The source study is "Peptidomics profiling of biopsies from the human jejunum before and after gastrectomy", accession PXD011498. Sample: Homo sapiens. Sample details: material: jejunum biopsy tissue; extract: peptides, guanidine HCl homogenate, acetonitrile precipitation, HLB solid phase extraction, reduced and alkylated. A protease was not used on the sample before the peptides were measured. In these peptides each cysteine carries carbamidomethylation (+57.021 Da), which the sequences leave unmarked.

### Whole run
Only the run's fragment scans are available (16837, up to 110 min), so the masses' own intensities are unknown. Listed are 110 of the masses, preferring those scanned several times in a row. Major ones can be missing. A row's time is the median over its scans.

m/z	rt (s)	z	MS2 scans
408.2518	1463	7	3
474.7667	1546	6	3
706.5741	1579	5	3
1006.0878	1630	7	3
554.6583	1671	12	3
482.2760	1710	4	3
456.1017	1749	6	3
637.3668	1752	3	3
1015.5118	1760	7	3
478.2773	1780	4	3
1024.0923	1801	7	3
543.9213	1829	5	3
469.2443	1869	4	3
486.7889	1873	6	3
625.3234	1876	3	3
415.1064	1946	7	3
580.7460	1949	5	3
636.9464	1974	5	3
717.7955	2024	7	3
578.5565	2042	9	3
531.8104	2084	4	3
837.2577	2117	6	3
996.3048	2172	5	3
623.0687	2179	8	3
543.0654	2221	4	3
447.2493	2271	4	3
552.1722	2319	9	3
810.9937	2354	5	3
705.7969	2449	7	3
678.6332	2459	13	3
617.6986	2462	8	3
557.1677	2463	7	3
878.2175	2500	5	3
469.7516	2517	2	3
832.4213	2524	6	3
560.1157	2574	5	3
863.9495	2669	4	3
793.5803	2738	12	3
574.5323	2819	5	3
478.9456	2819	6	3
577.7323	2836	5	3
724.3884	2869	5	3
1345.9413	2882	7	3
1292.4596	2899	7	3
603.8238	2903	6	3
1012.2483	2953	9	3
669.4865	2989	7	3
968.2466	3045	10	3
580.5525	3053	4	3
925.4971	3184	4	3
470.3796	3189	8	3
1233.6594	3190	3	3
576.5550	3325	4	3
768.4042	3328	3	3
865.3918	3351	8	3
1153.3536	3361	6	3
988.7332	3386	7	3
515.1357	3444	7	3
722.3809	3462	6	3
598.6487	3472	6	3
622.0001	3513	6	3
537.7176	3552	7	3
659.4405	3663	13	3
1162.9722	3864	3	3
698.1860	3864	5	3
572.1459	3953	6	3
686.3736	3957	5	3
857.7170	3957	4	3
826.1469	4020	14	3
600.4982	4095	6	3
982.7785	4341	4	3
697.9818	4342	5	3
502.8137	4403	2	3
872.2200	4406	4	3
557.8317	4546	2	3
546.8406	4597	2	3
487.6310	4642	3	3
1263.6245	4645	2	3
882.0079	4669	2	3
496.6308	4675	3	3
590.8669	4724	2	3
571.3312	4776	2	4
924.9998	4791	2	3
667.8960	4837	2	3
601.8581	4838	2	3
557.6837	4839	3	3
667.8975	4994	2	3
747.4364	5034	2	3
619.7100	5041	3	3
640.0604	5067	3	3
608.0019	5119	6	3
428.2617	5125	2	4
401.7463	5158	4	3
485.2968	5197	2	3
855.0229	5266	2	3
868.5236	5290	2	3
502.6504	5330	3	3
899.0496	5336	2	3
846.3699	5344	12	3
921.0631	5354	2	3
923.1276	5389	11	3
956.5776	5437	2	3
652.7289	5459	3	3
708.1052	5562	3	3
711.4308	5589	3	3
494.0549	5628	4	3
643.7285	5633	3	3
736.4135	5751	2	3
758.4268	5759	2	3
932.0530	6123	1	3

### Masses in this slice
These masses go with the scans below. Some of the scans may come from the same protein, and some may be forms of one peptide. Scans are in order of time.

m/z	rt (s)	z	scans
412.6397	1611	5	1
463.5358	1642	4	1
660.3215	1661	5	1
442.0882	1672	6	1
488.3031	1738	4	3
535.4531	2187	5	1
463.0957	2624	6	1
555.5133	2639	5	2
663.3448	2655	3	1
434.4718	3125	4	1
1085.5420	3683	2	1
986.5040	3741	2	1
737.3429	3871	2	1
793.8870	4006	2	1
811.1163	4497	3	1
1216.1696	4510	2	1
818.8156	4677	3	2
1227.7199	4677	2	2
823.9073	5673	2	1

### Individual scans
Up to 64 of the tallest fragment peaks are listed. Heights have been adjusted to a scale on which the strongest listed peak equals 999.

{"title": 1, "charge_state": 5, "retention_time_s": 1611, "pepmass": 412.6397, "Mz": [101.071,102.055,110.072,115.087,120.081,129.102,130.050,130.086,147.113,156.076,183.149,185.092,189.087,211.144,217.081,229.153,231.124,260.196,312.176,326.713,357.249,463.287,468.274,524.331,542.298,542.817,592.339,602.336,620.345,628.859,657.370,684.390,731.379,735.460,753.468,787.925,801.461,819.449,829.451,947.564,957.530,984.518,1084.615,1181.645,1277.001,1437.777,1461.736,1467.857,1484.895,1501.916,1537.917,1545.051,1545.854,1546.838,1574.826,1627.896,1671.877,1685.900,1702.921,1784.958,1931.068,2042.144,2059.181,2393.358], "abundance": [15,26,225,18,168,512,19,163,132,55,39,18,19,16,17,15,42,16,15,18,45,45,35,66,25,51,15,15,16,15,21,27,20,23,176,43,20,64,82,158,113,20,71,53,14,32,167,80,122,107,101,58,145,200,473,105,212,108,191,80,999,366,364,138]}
Proposed sequence: KHGRPGIGATHSSRFIPLK
How sure: very likely, 90%
Source protein: Small ribosomal subunit protein uS19 (RPS15, P62841)
Peak labels:
ion	m/z
immonium H	110.07
immonium F	120.08
y1-H2O	129.10
y1-NH3	130.09
y1	147.11
y2	260.20
y3	357.25
y9++	542.82
y11-NH3++	620.35
y11++	628.86
y12++	657.37
y8	947.56
b10-H2O	957.53
y9	1084.62
b16-NH3	1685.90
b16	1702.92
y18	1931.07

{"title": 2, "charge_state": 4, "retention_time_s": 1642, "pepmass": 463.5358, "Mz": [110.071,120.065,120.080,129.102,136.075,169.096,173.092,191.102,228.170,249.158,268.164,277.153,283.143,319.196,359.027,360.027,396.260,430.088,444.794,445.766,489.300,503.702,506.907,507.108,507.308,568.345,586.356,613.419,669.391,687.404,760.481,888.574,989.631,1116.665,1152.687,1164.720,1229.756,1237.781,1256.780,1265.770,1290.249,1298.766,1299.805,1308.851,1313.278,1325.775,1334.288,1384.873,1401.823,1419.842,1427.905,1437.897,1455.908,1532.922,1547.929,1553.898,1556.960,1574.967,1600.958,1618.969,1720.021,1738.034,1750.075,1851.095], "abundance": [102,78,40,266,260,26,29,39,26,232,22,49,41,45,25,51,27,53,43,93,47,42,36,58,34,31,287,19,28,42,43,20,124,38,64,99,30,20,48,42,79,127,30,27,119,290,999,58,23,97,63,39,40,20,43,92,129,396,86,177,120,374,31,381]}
Proposed sequence: LYFKLRSKKTPAVKAT
How sure: near certain, 99%
Source protein: ATP synthase F(0) complex subunit k, mitochondrial (ATP5MK, Q96IX5)
Peak labels:
ion	m/z
y1	120.07
immonium F	120.08
immonium Y	136.08
y2-H2O	173.09
y2	191.10
a2	249.16
internal PAV	268.16
b2	277.15
y3	319.20
internal PAVK	396.26
b7-H2O++	445.77
y5	489.30
y10-NH3++	507.31
y6-H2O	568.35
y6	586.36
y7-H2O	669.39
y7	687.40
b9	1164.72
a10	1237.78
b10	1265.77
y12	1299.81
y13	1427.91
b13	1532.92
y14-H2O	1556.96
y14	1574.97
y15-H2O	1720.02
y15	1738.03

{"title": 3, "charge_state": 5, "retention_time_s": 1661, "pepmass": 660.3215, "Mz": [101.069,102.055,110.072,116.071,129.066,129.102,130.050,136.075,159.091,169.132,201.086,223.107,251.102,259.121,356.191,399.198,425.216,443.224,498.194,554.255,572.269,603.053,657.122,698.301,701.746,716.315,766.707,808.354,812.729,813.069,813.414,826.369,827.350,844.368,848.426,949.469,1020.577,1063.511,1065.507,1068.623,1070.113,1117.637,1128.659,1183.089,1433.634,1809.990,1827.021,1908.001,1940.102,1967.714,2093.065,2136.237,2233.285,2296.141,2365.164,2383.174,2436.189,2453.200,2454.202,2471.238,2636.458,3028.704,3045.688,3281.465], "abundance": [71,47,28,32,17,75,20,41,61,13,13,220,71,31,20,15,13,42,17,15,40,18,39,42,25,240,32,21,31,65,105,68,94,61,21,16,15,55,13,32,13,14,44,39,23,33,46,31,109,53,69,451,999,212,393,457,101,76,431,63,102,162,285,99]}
Proposed sequence: unidentified

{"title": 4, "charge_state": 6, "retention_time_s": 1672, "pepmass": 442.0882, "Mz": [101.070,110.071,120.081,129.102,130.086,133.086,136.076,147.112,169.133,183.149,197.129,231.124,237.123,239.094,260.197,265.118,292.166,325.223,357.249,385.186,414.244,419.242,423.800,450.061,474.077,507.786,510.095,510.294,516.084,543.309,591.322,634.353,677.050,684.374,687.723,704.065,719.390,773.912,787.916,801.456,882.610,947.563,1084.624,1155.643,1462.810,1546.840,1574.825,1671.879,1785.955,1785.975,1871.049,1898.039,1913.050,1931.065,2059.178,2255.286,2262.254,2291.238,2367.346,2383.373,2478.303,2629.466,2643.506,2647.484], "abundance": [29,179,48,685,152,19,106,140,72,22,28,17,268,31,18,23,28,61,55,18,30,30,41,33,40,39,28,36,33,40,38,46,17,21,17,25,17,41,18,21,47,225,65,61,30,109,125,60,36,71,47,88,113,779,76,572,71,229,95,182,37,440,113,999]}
Against scan 1, this peptide measures about 588.32 Da heavier. Shared peaks include scan 1's y1, y2, y3, y8, y9 and y18. Shifted by that mass: that scan's b16 to 2291.24 (b21 here).
Proposed sequence: TYKPVKHGRPGIGATHSSRFIPLK
How sure: very likely, 90%
Source protein: Small ribosomal subunit protein uS19 (RPS15, P62841)
Peak labels:
ion	m/z
immonium H	110.07
immonium F	120.08
y1-H2O	129.10
y1-NH3	130.09
immonium Y	136.08
y1	147.11
internal PV-CO	169.13
internal PV	197.13
a2	237.12
y2	260.20
b2	265.12
internal YK	292.17
internal KPV	325.22
y3	357.25
y8	947.56
y9	1084.62
b14	1462.81
b15-NH3	1546.84
y18-H2O	1913.05
y18	1931.07
y19	2059.18
y21	2255.29
b21	2291.24
y22	2383.37
precursor	2647.48

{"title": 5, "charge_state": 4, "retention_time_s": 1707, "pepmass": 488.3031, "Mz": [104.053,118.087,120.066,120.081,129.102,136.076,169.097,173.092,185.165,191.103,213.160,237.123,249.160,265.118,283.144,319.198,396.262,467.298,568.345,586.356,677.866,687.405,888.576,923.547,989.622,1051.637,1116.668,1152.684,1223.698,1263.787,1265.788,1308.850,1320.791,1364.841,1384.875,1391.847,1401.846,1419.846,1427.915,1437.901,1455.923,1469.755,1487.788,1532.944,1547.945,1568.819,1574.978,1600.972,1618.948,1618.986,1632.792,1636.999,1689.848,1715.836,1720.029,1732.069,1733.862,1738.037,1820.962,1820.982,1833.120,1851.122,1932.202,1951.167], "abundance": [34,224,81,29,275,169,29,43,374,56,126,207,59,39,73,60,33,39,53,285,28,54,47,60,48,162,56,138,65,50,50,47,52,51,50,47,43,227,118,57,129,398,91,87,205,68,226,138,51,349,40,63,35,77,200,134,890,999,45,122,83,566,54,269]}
Compared with scan 2, this peptide measures about 99.07 Da heavier. The peaks in common include scan 2's y1, y2, y3, y6, y7, y13, y14 and y15. Shifted by that mass: scan 2's b9 to 1263.79 (b10 here), b10 to 1364.84 (b11 here).
Proposed sequence: VLYFKLRSKKTPAVKAT
How sure: near certain, 99%
Source protein: ATP synthase F(0) complex subunit k, mitochondrial (ATP5MK, Q96IX5)
Peak labels:
ion	m/z
y1	120.07
immonium F	120.08
immonium Y	136.08
internal PA	169.10
y2-H2O	173.09
a2	185.17
y2	191.10
b2	213.16
y3	319.20
internal PAVK	396.26
internal PAVKA	467.30
y6	586.36
y7	687.41
b10	1263.79
b11	1364.84
y13	1427.92
b13	1532.94
y14	1574.98
y15-H2O	1720.03
y15	1738.04
y16-H2O	1833.12
y16	1851.12

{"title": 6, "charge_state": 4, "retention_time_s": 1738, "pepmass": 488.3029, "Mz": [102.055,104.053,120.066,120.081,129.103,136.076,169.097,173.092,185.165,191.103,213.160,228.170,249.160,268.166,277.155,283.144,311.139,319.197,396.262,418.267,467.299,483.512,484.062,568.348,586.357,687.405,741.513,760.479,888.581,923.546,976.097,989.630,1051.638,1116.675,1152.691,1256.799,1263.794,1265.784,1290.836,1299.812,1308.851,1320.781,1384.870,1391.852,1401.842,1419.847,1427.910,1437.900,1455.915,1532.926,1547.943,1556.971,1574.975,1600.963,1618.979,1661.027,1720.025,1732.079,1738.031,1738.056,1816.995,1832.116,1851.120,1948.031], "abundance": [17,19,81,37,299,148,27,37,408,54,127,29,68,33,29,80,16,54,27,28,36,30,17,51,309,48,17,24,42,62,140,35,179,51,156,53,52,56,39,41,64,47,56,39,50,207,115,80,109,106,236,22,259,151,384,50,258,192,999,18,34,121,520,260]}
Same precursor as scan 5. Recurring here: that scan's y2, y3, y6, y7, y13, y14, y15 and y16.
Proposed sequence: VLYFKLRSKKTPAVKAT
How sure: near certain, 99%
Source protein: ATP synthase F(0) complex subunit k, mitochondrial (ATP5MK, Q96IX5)
Peak labels:
ion	m/z
y1-H2O	102.06
y1	120.07
immonium F	120.08
immonium Y	136.08
internal PA	169.10
y2-H2O	173.09
a2	185.17
y2	191.10
b2	213.16
internal VK	228.17
internal LY-CO	249.16
internal PAV	268.17
internal LY	277.16
internal YF-CO	283.14
internal YF	311.14
y3	319.20
internal PAVK	396.26
y4	418.27
internal PAVKA	467.30
b9++	568.35
y6	586.36
y7	687.41
b10	1263.79
y12	1299.81
y13	1427.91
b13	1532.93
y14-H2O	1556.97
y14	1574.98
y15-H2O	1720.03
y15	1738.03
y16	1851.12

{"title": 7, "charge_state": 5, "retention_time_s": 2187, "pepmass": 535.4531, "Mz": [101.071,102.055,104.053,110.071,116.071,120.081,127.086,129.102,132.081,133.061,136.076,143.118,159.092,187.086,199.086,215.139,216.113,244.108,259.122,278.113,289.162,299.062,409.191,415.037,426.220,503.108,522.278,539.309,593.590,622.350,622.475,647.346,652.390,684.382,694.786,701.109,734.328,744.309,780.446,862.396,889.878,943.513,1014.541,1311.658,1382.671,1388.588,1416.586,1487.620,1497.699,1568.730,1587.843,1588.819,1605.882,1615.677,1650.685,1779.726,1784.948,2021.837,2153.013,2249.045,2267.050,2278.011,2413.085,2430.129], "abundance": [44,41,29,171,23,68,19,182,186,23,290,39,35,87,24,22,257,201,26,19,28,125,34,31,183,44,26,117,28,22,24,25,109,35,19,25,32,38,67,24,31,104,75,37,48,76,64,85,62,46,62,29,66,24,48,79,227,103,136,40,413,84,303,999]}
Proposed sequence: GWYNYRHQADACHAYQIIHRN
How sure: near certain, 99%
Source protein: Legumain (LGMN, Q99538)
Peak labels:
ion	m/z
immonium Q	101.07
immonium H	110.07
y1	133.06
immonium Y	136.08
immonium W	159.09
a2	216.11
b2	244.11
internal YN	278.11
y2	289.16
y3-NH3	409.19
y3	426.22
y4-NH3	522.28
y4	539.31
y5	652.39
y6	780.45
y7	943.51
y8	1014.54
y10	1311.66
y11	1382.67
y12	1497.70
y13	1568.73
b16	2021.84
y17	2153.01
y18-H2O	2249.05
y18	2267.05
y19-NH3	2413.09
y19	2430.13

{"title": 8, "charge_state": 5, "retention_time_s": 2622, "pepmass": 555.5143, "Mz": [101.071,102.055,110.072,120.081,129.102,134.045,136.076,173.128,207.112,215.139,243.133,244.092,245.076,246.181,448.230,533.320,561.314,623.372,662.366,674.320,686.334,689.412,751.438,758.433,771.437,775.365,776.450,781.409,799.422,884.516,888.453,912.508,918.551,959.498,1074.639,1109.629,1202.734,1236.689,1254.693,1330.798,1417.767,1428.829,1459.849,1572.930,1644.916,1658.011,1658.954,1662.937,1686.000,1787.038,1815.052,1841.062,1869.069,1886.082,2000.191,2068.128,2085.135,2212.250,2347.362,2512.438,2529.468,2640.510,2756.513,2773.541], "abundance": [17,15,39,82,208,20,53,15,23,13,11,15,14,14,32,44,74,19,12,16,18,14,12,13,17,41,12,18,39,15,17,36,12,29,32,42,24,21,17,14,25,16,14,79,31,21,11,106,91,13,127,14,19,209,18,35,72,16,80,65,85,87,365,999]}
Proposed sequence: RAYGLKSGLKKQELLEALTKHFQD
How sure: near certain, 99%
Source protein: X-ray repair cross-complementing protein 6 (XRCC6, P12956)
Peak labels:
ion	m/z
immonium Q	101.07
immonium E	102.06
immonium H	110.07
immonium F	120.08
y1	134.05
immonium Y	136.08
y2-H2O	244.09
y2-NH3	245.08
b4	448.23
a5	533.32
b5	561.31
y5	674.32
b6	689.41
b7-H2O	758.43
y6	775.37
b7	776.45
y7	888.45
y8	959.50
b10	1074.64
b11	1202.73
b12	1330.80
b13	1459.85
b14	1572.93
a15	1658.01
b15	1686.00
b16	1815.05
b17-NH3	1869.07
b17	1886.08
y18-NH3	2068.13
y18	2085.14
b21-H2O	2347.36
b22	2512.44
b23	2640.51
precursor	2773.54

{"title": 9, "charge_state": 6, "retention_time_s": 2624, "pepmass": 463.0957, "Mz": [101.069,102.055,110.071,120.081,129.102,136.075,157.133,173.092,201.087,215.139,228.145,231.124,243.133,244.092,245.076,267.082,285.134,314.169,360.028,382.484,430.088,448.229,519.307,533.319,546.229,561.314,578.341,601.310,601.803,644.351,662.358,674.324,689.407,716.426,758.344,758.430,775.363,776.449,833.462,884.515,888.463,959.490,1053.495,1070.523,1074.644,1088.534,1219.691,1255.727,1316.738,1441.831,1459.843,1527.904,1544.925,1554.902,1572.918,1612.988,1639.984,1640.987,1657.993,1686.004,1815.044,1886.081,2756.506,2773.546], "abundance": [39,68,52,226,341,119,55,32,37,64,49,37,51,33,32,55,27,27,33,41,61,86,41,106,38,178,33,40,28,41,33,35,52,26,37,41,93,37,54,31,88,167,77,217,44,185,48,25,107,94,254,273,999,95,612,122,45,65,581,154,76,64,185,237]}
Same neutral mass as scan 8, at another charge and at about the same time. Recurring here: scan 8's b13, b14, b15, b16, b17, y5, y7 and y8.
Proposed sequence: RAYGLKSGLKKQELLEALTKHFQD
How sure: near certain, 99%
Source protein: X-ray repair cross-complementing protein 6 (XRCC6, P12956)
Peak labels:
ion	m/z
immonium Q	101.07
immonium E	102.06
immonium H	110.07
immonium F	120.08
immonium Y	136.08
internal EA-CO	173.09
internal EA	201.09
internal LT	215.14
b2	228.15
internal EL	243.13
y2-H2O	244.09
y2-NH3	245.08
internal HF	285.13
internal LEA	314.17
b4	448.23
a5	533.32
y4	546.23
b5	561.31
y10++	601.31
y5	674.32
b6	689.41
y6-NH3	758.34
b7-H2O	758.43
b8	833.46
y7	888.46
y8	959.49
y9-H2O	1070.52
b10	1074.64
y9	1088.53
b13-H2O	1441.83
b13	1459.84
a14	1544.93
b14-H2O	1554.90
b14	1572.92
b15	1686.00
b16	1815.04
b17	1886.08
precursor	2773.55

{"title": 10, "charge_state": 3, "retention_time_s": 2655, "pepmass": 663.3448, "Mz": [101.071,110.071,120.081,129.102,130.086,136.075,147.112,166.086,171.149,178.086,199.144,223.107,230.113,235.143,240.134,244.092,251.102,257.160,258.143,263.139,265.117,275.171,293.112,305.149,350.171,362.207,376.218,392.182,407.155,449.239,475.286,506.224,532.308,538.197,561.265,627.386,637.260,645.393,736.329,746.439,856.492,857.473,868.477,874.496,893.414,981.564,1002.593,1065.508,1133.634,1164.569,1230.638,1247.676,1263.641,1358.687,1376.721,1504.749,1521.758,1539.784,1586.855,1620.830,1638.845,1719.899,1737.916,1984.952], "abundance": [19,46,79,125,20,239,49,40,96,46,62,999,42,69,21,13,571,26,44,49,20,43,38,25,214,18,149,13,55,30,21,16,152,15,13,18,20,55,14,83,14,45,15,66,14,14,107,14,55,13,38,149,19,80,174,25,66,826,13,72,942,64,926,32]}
Proposed sequence: SYVVYENMKQTLGVTQK
How sure: near certain, 99%
Source protein: Mitochondrial adenyl nucleotide antiporter SLC25A24 (SLC25A24, Q6NUK1)
Peak labels:
ion	m/z
immonium Q	101.07
y1-H2O	129.10
y1-NH3	130.09
immonium Y	136.08
y1	147.11
internal VV-CO	171.15
internal VV	199.14
a2	223.11
internal QT	230.11
internal YV-CO	235.14
internal EN	244.09
b2	251.10
y2-H2O	257.16
y2-NH3	258.14
internal YV	263.14
internal YE-CO	265.12
y2	275.17
internal YE	293.11
b3	350.17
internal YVV	362.21
y3	376.22
internal VYE	392.18
internal YEN	407.16
b4	449.24
y4	475.29
internal VYEN	506.22
y5	532.31
internal YENM	538.20
y6-H2O	627.39
y6	645.39
y7	746.44
y8-H2O	856.49
y8-NH3	857.47
y8	874.50
y9	1002.59
y10	1133.63
y11-NH3	1230.64
y11	1247.68
y12	1376.72
y13-H2O	1521.76
y13	1539.78
y14-H2O	1620.83
y14	1638.85
y15-H2O	1719.90
y15	1737.92

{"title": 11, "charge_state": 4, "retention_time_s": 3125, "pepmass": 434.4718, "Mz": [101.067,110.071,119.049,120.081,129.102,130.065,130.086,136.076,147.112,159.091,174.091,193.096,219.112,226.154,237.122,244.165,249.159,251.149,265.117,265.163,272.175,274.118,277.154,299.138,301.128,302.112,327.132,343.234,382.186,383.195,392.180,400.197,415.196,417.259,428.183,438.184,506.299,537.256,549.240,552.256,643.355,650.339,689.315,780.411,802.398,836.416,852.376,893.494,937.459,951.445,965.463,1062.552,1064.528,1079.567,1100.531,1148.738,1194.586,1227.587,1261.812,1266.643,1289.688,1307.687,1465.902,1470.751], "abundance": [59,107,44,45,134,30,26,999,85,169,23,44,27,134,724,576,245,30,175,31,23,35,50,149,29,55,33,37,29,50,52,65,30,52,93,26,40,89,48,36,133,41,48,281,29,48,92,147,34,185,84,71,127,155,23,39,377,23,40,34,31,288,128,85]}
Proposed sequence: TYYLDWIHHYVPK
How sure: near certain, 99%
Source protein: Tryptase beta-2 (TPSB2, P20231) (or a close relative)
Peak labels:
ion	m/z
immonium H	110.07
y1-H2O	129.10
y1-NH3	130.09
immonium Y	136.08
y1	147.11
immonium W	159.09
y2-H2O	226.15
a2	237.12
y2	244.17
internal YL-CO	249.16
internal IH	251.15
b2	265.12
internal DW-CO	274.12
internal YL	277.15
internal YY-CO	299.14
internal HY	301.13
internal DW	302.11
internal YY	327.13
y3	343.23
internal YLD	392.18
internal HYV	400.20
internal LDW	415.20
b3	428.18
internal HHY	438.18
y4	506.30
internal HHYV	537.26
internal DWIH	552.26
y5	643.36
y6	780.41
y7	893.49
y8-NH3	1062.55
y8	1079.57
y10-H2O	1289.69
y10	1307.69
y11	1470.75

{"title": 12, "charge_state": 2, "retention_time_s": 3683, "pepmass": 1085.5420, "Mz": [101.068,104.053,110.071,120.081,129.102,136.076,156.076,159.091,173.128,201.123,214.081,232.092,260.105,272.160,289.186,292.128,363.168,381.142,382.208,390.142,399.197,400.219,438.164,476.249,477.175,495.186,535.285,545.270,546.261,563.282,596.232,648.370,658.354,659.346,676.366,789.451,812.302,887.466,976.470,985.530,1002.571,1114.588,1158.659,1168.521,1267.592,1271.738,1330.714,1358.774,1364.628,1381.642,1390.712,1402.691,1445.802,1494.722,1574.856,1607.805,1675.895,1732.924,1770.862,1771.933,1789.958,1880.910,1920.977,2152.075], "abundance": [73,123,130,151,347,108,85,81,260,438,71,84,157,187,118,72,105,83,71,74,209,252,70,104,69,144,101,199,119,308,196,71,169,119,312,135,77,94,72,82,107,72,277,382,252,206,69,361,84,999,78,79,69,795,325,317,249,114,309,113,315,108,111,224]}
Proposed sequence: SLAQYLINVRLSSETGGMGSS
How sure: near certain, 99%
Source protein: Poly(rC)-binding protein 2 (PCBP2, Q15366)
Peak labels:
ion	m/z
immonium M	104.05
immonium Y	136.08
a2	173.13
b2	201.12
y3-H2O	232.09
b3	272.16
internal QY	292.13
internal AQY	363.17
y4	381.14
b4-H2O	382.21
b4	400.22
y5	438.16
internal LAQY	476.25
y6-H2O	477.18
y6	495.19
a5	535.29
b5-H2O	545.27
b5-NH3	546.26
b5	563.28
y7	596.23
a6	648.37
b6-H2O	658.35
b6-NH3	659.35
b6	676.37
b7	789.45
y9	812.30
y19-H2O++	976.47
b9-NH3	985.53
b9	1002.57
b10	1158.66
y12	1168.52
y13	1267.59
b11	1271.74
b12	1358.77
y14	1381.64
b13	1445.80
y15	1494.72
b14	1574.86
y16	1607.81
b15	1675.90
b16	1732.92
y17	1770.86
b17-H2O	1771.93
b17	1789.96
y18-H2O	1880.91
b18	1920.98

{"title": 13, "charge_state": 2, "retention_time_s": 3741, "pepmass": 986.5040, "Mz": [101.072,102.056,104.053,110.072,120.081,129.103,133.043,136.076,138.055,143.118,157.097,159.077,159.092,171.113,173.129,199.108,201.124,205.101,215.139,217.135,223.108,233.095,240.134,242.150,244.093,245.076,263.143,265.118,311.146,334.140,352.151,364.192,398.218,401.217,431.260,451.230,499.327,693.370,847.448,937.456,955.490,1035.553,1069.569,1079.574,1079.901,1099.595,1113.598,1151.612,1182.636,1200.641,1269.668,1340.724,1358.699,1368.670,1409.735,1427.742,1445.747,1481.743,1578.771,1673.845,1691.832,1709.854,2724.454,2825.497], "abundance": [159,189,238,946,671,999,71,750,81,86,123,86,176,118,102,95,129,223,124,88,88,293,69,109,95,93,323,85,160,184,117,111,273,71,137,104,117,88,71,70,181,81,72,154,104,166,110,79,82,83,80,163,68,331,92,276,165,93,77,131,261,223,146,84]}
Proposed sequence: SKLGISGDIDLTSASYTMI
How sure: very likely, 90%
Source protein: Galectin-3 (LGALS3, P17931)
Peak labels:
ion	m/z
immonium M	104.05
immonium Y	136.08
b2-NH3	199.11
y2	263.14
internal SYT-H2O	334.14
internal SYT	352.15
y3	364.19
b5	499.33
b11	1099.60
b12-H2O	1182.64
b12	1200.64
b13-H2O	1269.67
b14-H2O	1340.72
b14	1358.70
b15-H2O	1427.74
b15	1445.75
b17-H2O	1691.83
b17	1709.85

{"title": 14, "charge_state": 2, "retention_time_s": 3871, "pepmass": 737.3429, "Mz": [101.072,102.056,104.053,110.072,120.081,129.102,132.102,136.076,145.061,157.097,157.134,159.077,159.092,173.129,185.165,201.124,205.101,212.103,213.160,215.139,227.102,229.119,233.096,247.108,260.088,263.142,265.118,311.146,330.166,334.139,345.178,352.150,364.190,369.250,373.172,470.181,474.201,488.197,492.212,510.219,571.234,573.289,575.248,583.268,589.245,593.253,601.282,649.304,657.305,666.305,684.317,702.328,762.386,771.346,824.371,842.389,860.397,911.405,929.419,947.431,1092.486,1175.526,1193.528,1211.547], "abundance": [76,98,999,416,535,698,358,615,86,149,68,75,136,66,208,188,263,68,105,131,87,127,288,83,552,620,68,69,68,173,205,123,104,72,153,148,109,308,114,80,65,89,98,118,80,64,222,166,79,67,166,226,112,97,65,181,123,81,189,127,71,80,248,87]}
Relative to scan 13, the neutral mass is about 498.32 Da lighter. Recurring here: that scan's y2 and y3. Moved by the same mass: that scan's b11 to 601.28 (b6 here), b12 to 702.33 (b7 here), b14 to 860.40 (b9 here), b15 to 947.43 (b10 here), b17 to 1211.55 (b12 here).
Proposed sequence: SGDIDLTSASYTMI
How sure: near certain, 99%
Source protein: Galectin-3 (LGALS3, P17931)
Peak labels:
ion	m/z
immonium M	104.05
y1	132.10
immonium Y	136.08
b2	145.06
internal SA	159.08
internal DI-CO	201.12
internal TM-CO	205.10
internal LT	215.14
internal DI	229.12
internal TM	233.10
internal YT-H2O	247.11
b3	260.09
y2	263.14
internal YT	265.12
internal DLT	330.17
internal SYT-H2O	334.14
a4	345.18
internal SYT	352.15
y3	364.19
b4	373.17
b5	488.20
a6	573.29
b6-H2O	583.27
b6	601.28
b7-H2O	684.32
b7	702.33
b8-H2O	771.35
b9-H2O	842.39
b9	860.40
b10-H2O	929.42
b10	947.43
b11-H2O	1092.49
b12-H2O	1193.53
b12	1211.55

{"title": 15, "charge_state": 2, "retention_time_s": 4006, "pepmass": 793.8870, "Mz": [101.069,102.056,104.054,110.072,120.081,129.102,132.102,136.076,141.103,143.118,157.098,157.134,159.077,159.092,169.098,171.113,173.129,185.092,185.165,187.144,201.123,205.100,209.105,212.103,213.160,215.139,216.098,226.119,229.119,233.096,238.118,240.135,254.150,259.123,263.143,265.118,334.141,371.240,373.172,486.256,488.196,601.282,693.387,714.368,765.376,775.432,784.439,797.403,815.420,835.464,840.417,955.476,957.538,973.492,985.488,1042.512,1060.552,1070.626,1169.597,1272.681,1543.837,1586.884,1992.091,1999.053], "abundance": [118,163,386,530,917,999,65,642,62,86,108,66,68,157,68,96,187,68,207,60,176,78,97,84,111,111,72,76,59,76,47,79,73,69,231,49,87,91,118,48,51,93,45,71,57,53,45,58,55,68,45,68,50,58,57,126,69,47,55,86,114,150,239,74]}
Compared with scan 14, the neutral mass is about 113.09 Da heavier. Recurring here: that scan's y1 and y2. Shifted by that mass: scan 14's b3 to 373.17 (b4 here), b4 to 486.26 (b5 here), b5 to 601.28 (b6 here), b6 to 714.37 (b7 here), b7 to 815.42 (b8 here).
Proposed sequence: ISGDIDLTSASYTMI
How sure: near certain, 99%
Source protein: Galectin-3 (LGALS3, P17931)
Peak labels:
ion	m/z
immonium M	104.05
y1	132.10
immonium Y	136.08
a2	173.13
b2	201.12
b3-H2O	240.14
y2	263.14
b4	373.17
b5	486.26
b6	601.28
b7	714.37
b8-H2O	797.40
b8	815.42
b10-H2O	955.48
b10	973.49
b11-H2O	1042.51

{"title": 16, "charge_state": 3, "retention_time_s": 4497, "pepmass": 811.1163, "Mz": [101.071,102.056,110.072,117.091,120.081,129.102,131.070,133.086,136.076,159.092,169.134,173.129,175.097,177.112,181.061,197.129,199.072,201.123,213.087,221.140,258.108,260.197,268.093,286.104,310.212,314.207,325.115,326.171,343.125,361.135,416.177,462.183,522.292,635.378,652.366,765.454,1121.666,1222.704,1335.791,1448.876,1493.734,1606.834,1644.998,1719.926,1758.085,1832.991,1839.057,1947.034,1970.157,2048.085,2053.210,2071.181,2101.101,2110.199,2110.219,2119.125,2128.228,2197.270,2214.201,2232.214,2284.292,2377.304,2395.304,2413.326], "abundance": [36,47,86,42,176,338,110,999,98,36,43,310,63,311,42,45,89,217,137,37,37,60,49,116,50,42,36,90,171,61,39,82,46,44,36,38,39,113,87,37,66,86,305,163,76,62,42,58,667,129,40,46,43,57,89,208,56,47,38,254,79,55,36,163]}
Proposed sequence: (+42.01)-SSSGTPDLPVLLTDLKIQYTKI
How sure: near certain, 99%
Source protein: Aldehyde dehydrogenase 1A1 (ALDH1A1, P00352)
Peak labels:
ion	m/z
immonium Q	101.07
a1	102.06
immonium Y	136.08
b2-H2O	199.07
y2	260.20
b3-H2O	286.10
internal LPV	310.21
internal PDL	326.17
b4-H2O	343.13
b4	361.14
b5	462.18
internal PDLPV	522.29
internal PDLPVL	635.38
y5	652.37
y6	765.45
y9	1121.67
y10	1222.70
y11	1335.79
y12	1448.88
y14	1645.00
y15	1758.09
y17	1970.16
y18-H2O	2053.21
y19-H2O	2110.22
y19	2128.23
y20-H2O	2197.27
y21-H2O	2284.29

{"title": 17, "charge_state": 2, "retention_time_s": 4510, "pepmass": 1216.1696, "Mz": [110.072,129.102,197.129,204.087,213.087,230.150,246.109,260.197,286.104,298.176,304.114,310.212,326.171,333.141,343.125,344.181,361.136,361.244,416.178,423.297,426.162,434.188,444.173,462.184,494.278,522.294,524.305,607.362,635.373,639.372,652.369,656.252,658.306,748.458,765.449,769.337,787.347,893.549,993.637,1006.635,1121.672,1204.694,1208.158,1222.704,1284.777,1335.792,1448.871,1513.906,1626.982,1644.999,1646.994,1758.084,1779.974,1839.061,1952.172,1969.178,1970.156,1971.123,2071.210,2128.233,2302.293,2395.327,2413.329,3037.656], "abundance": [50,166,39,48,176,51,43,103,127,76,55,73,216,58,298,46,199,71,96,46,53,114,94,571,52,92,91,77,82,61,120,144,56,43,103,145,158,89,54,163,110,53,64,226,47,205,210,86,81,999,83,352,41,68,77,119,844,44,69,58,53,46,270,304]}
Same neutral mass as scan 16, in a different charge state and at about the same time. Recurring here: that scan's y6, y10, y11, y12, y14, y15, y17 and y19.
Proposed sequence: (+42.01)-SSSGTPDLPVLLTDLKIQYTKI
How sure: near certain, 99%
Source protein: Aldehyde dehydrogenase 1A1 (ALDH1A1, P00352)
Peak labels:
ion	m/z
internal PV	197.13
internal PD	213.09
internal TK	230.15
internal SGT	246.11
y2	260.20
b3-H2O	286.10
b3	304.11
internal LPV	310.21
internal PDL	326.17
a4	333.14
b4-H2O	343.13
b4	361.14
y3	361.24
internal LPVL	423.30
a5	434.19
b5-H2O	444.17
b5	462.18
internal PDLPV	522.29
y4	524.31
internal PDLPVL	635.37
internal PVLLTD	639.37
y5	652.37
b7-H2O	656.25
y6	765.45
b8-H2O	769.34
b8	787.35
y7	893.55
y8	1006.64
y10-H2O	1204.69
y10	1222.70
y11	1335.79
y12	1448.87
y14-H2O	1626.98
y14	1645.00
y15	1758.08
b17	1779.97
y17	1970.16
y18	2071.21
y19	2128.23
y21	2302.29

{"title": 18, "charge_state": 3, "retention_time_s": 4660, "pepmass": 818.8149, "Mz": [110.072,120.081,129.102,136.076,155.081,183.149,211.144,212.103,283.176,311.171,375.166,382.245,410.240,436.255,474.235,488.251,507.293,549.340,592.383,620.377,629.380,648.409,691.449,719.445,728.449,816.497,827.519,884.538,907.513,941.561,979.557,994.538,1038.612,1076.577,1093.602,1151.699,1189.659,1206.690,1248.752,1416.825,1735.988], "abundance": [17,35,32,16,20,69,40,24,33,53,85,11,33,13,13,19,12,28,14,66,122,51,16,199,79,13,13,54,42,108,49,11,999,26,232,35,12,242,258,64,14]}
Proposed sequence: APAGPLIVPYNLPLPGGVVPRMLI
How sure: near certain, 99%
Source protein: Galectin-3 (LGALS3, P17931)
Peak labels:
ion	m/z
immonium Y	136.08
internal GP	155.08
internal PL-CO	183.15
internal PL	211.14
internal PGG	212.10
internal PGGV	311.17
internal PYN	375.17
internal PGGVV	410.24
internal PAGPL	436.26
internal VPYN	474.24
internal PYNL	488.25
b6	507.29
internal PAGPLI	549.34
a7	592.38
b7	620.38
y5	629.38
a8	691.45
b8	719.45
y6	728.45
b9	816.50
y7	827.52
y8	884.54
y9	941.56
b10	979.56
y10	1038.61
b11-NH3	1076.58
b11	1093.60
y11	1151.70
b12-NH3	1189.66
b12	1206.69
y12	1248.75
b14	1416.83
y16	1735.99

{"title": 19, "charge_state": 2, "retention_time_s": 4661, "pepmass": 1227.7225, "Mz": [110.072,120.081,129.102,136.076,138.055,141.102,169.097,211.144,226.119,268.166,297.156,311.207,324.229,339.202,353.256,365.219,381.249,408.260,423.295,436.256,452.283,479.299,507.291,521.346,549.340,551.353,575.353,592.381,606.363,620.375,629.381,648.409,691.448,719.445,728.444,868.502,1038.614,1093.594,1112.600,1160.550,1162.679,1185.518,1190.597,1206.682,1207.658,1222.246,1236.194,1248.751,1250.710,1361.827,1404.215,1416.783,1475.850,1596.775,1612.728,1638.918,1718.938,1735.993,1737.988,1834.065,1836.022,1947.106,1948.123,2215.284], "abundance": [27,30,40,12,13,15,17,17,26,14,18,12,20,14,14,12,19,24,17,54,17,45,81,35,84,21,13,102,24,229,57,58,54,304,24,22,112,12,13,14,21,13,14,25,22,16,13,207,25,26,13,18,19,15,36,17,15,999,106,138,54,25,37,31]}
Same neutral mass as scan 18, at another charge and at about the same time. Shared peaks include scan 18's b8, b11, b12, y5, y6, y10, y12 and y16.
Proposed sequence: APAGPLIVPYNLPLPGGVVPRMLI
How sure: near certain, 99%
Source protein: Galectin-3 (LGALS3, P17931)
Peak labels:
ion	m/z
immonium Y	136.08
a2	141.10
b2	169.10
internal PL	211.14
internal PAG	226.12
internal GPL	268.17
b4	297.16
internal PLI	324.23
internal AGPL	339.20
internal PLPG	365.22
internal GPLI	381.25
internal PLIV	423.30
internal PAGPL	436.26
a6	479.30
b6	507.29
internal PAGPLI	549.34
a7	592.38
b7	620.38
y5	629.38
a8	691.45
b8	719.45
y6	728.44
y16++	868.50
y10	1038.61
b11	1093.59
b12	1206.68
y12	1248.75
y13	1361.83
y14	1475.85
y15	1638.92
y16-NH3	1718.94
y16	1735.99
y18	1948.12
y21	2215.28

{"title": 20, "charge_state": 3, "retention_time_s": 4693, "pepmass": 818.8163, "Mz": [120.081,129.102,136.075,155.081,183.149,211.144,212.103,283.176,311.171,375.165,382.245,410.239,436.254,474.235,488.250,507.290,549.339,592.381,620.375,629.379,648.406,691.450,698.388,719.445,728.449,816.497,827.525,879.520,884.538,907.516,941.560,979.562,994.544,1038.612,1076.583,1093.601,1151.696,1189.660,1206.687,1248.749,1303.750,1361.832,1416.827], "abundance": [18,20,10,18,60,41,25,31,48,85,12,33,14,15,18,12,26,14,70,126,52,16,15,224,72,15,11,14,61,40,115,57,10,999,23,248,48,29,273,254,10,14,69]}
Same neutral mass as scan 19, at another charge. Recurring here: scan 19's b8, b11, b12, y5, y6, y10, y12 and y13.
Proposed sequence: APAGPLIVPYNLPLPGGVVPRMLI
How sure: near certain, 99%
Source protein: Galectin-3 (LGALS3, P17931)
Peak labels:
ion	m/z
immonium Y	136.08
internal GP	155.08
internal PL-CO	183.15
internal PL	211.14
internal PGG	212.10
internal PGGV	311.17
internal PYN	375.17
internal PGGVV	410.24
internal PAGPL	436.25
internal VPYN	474.24
internal PYNL	488.25
b6	507.29
internal PAGPLI	549.34
a7	592.38
b7	620.38
y5	629.38
a8	691.45
internal PYNLPL	698.39
b8	719.45
y6	728.45
b9	816.50
y8	884.54
y9	941.56
b10	979.56
y10	1038.61
b11-NH3	1076.58
b11	1093.60
y11	1151.70
b12-NH3	1189.66
b12	1206.69
y12	1248.75
b13	1303.75
y13	1361.83
b14	1416.83

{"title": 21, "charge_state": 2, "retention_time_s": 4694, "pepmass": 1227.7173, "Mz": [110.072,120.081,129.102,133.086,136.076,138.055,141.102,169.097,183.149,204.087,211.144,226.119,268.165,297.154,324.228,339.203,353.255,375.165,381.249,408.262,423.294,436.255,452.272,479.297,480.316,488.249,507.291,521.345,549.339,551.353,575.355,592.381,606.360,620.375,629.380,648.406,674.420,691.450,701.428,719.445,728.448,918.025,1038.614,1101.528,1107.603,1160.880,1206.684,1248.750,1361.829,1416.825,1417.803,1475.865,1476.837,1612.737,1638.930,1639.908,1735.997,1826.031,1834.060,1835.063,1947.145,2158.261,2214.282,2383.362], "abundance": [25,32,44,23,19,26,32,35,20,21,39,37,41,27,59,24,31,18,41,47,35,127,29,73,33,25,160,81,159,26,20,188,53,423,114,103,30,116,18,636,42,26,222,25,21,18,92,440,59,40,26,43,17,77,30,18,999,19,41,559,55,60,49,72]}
The same neutral mass as scan 18, in a different charge state. Recurring here: scan 18's b8, b12, b14, y5, y6, y10, y12 and y16.
Proposed sequence: APAGPLIVPYNLPLPGGVVPRMLI
How sure: near certain, 99%
Source protein: Galectin-3 (LGALS3, P17931)
Peak labels:
ion	m/z
immonium Y	136.08
a2	141.10
b2	169.10
internal PL-CO	183.15
internal PL	211.14
internal PAG	226.12
internal GPL	268.17
b4	297.15
internal PLI	324.23
internal AGPL	339.20
internal PYN	375.17
internal GPLI	381.25
internal PLIV	423.29
internal PAGPL	436.26
a6	479.30
internal PYNL	488.25
b6	507.29
internal PAGPLI	549.34
a7	592.38
b7	620.38
y5	629.38
a8	691.45
b8-H2O	701.43
b8	719.45
y6	728.45
y17++	918.03
y10	1038.61
b12	1206.68
y12	1248.75
y13	1361.83
b14	1416.83
y14	1475.87
y15	1638.93
y16	1736.00
b19	1826.03
y17	1835.06
y20	2158.26
y23	2383.36

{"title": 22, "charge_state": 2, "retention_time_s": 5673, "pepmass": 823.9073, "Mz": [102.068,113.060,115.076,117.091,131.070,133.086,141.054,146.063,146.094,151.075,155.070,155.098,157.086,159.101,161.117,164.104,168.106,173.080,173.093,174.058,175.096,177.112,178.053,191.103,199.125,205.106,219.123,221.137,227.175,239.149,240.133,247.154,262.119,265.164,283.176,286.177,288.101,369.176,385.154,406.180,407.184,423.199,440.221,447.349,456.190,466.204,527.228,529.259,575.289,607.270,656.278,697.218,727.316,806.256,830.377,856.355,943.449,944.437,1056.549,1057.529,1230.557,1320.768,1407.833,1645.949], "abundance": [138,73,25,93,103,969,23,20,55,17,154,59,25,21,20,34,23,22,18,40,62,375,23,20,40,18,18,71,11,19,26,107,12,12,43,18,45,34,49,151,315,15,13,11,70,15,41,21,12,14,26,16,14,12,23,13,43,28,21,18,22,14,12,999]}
Proposed sequence: (+42.01)-MNPAAEAEFNILLAT
How sure: very likely, 90%
Source protein: Nicotinamide phosphoribosyltransferase (NAMPT, P43490)
Peak labels:
ion	m/z
a1	146.06
y2-H2O	173.09
b1	174.06
y2	191.10
y3-H2O	286.18
b2	288.10
b3	385.15
b4	456.19
b5	527.23
b6	656.28
b7	727.32
b8	856.36
b11	1230.56

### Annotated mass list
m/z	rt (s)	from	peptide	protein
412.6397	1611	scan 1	KHGRPGIGATHSSRFIPLK	RPS15
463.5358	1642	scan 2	LYFKLRSKKTPAVKAT	ATP5MK
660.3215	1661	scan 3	unassigned	-
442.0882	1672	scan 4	TYKPVKHGRPGIGATHSSRFIPLK	RPS15
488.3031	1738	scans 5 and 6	VLYFKLRSKKTPAVKAT	ATP5MK
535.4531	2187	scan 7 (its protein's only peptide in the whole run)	GWYNYRHQADACHAYQIIHRN	LGMN (rests on one peptide)
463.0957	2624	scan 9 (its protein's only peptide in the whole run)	RAYGLKSGLKKQELLEALTKHFQD	XRCC6 (rests on one peptide)
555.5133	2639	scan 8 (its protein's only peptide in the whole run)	RAYGLKSGLKKQELLEALTKHFQD	XRCC6 (rests on one peptide)
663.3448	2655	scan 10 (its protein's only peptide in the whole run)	SYVVYENMKQTLGVTQK	SLC25A24 (rests on one peptide)
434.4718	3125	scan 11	TYYLDWIHHYVPK	TPSB2 (or a close relative)
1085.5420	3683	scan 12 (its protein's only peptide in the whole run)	SLAQYLINVRLSSETGGMGSS	PCBP2 (rests on one peptide)
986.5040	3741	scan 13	SKLGISGDIDLTSASYTMI	LGALS3
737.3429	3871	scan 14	SGDIDLTSASYTMI	LGALS3
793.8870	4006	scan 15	ISGDIDLTSASYTMI	LGALS3
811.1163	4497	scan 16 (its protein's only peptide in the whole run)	(+42.01)-SSSGTPDLPVLLTDLKIQYTKI	ALDH1A1 (rests on one peptide)
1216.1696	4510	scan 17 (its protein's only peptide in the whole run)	(+42.01)-SSSGTPDLPVLLTDLKIQYTKI	ALDH1A1 (rests on one peptide)
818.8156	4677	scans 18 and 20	APAGPLIVPYNLPLPGGVVPRMLI	LGALS3
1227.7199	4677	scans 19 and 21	APAGPLIVPYNLPLPGGVVPRMLI	LGALS3
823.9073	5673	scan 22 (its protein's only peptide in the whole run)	(+42.01)-MNPAAEAEFNILLAT	NAMPT (rests on one peptide)

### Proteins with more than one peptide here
- Scans 1 and 4: 2 peptides of Small ribosomal subunit protein uS19 (RPS15, P62841). These scans cover residues 122-145 of its 145 residues.
- Scans 2, 5 and 6: 2 peptides of ATP synthase F(0) complex subunit k, mitochondrial (ATP5MK, Q96IX5). These scans cover residues 42-58 of its 58 residues.
- Scans 13, 14, 15, 18, 19, 20 and 21: 4 peptides of Galectin-3 (LGALS3, P17931). These scans cover residues 109-132 and 232-250 of its 250 residues.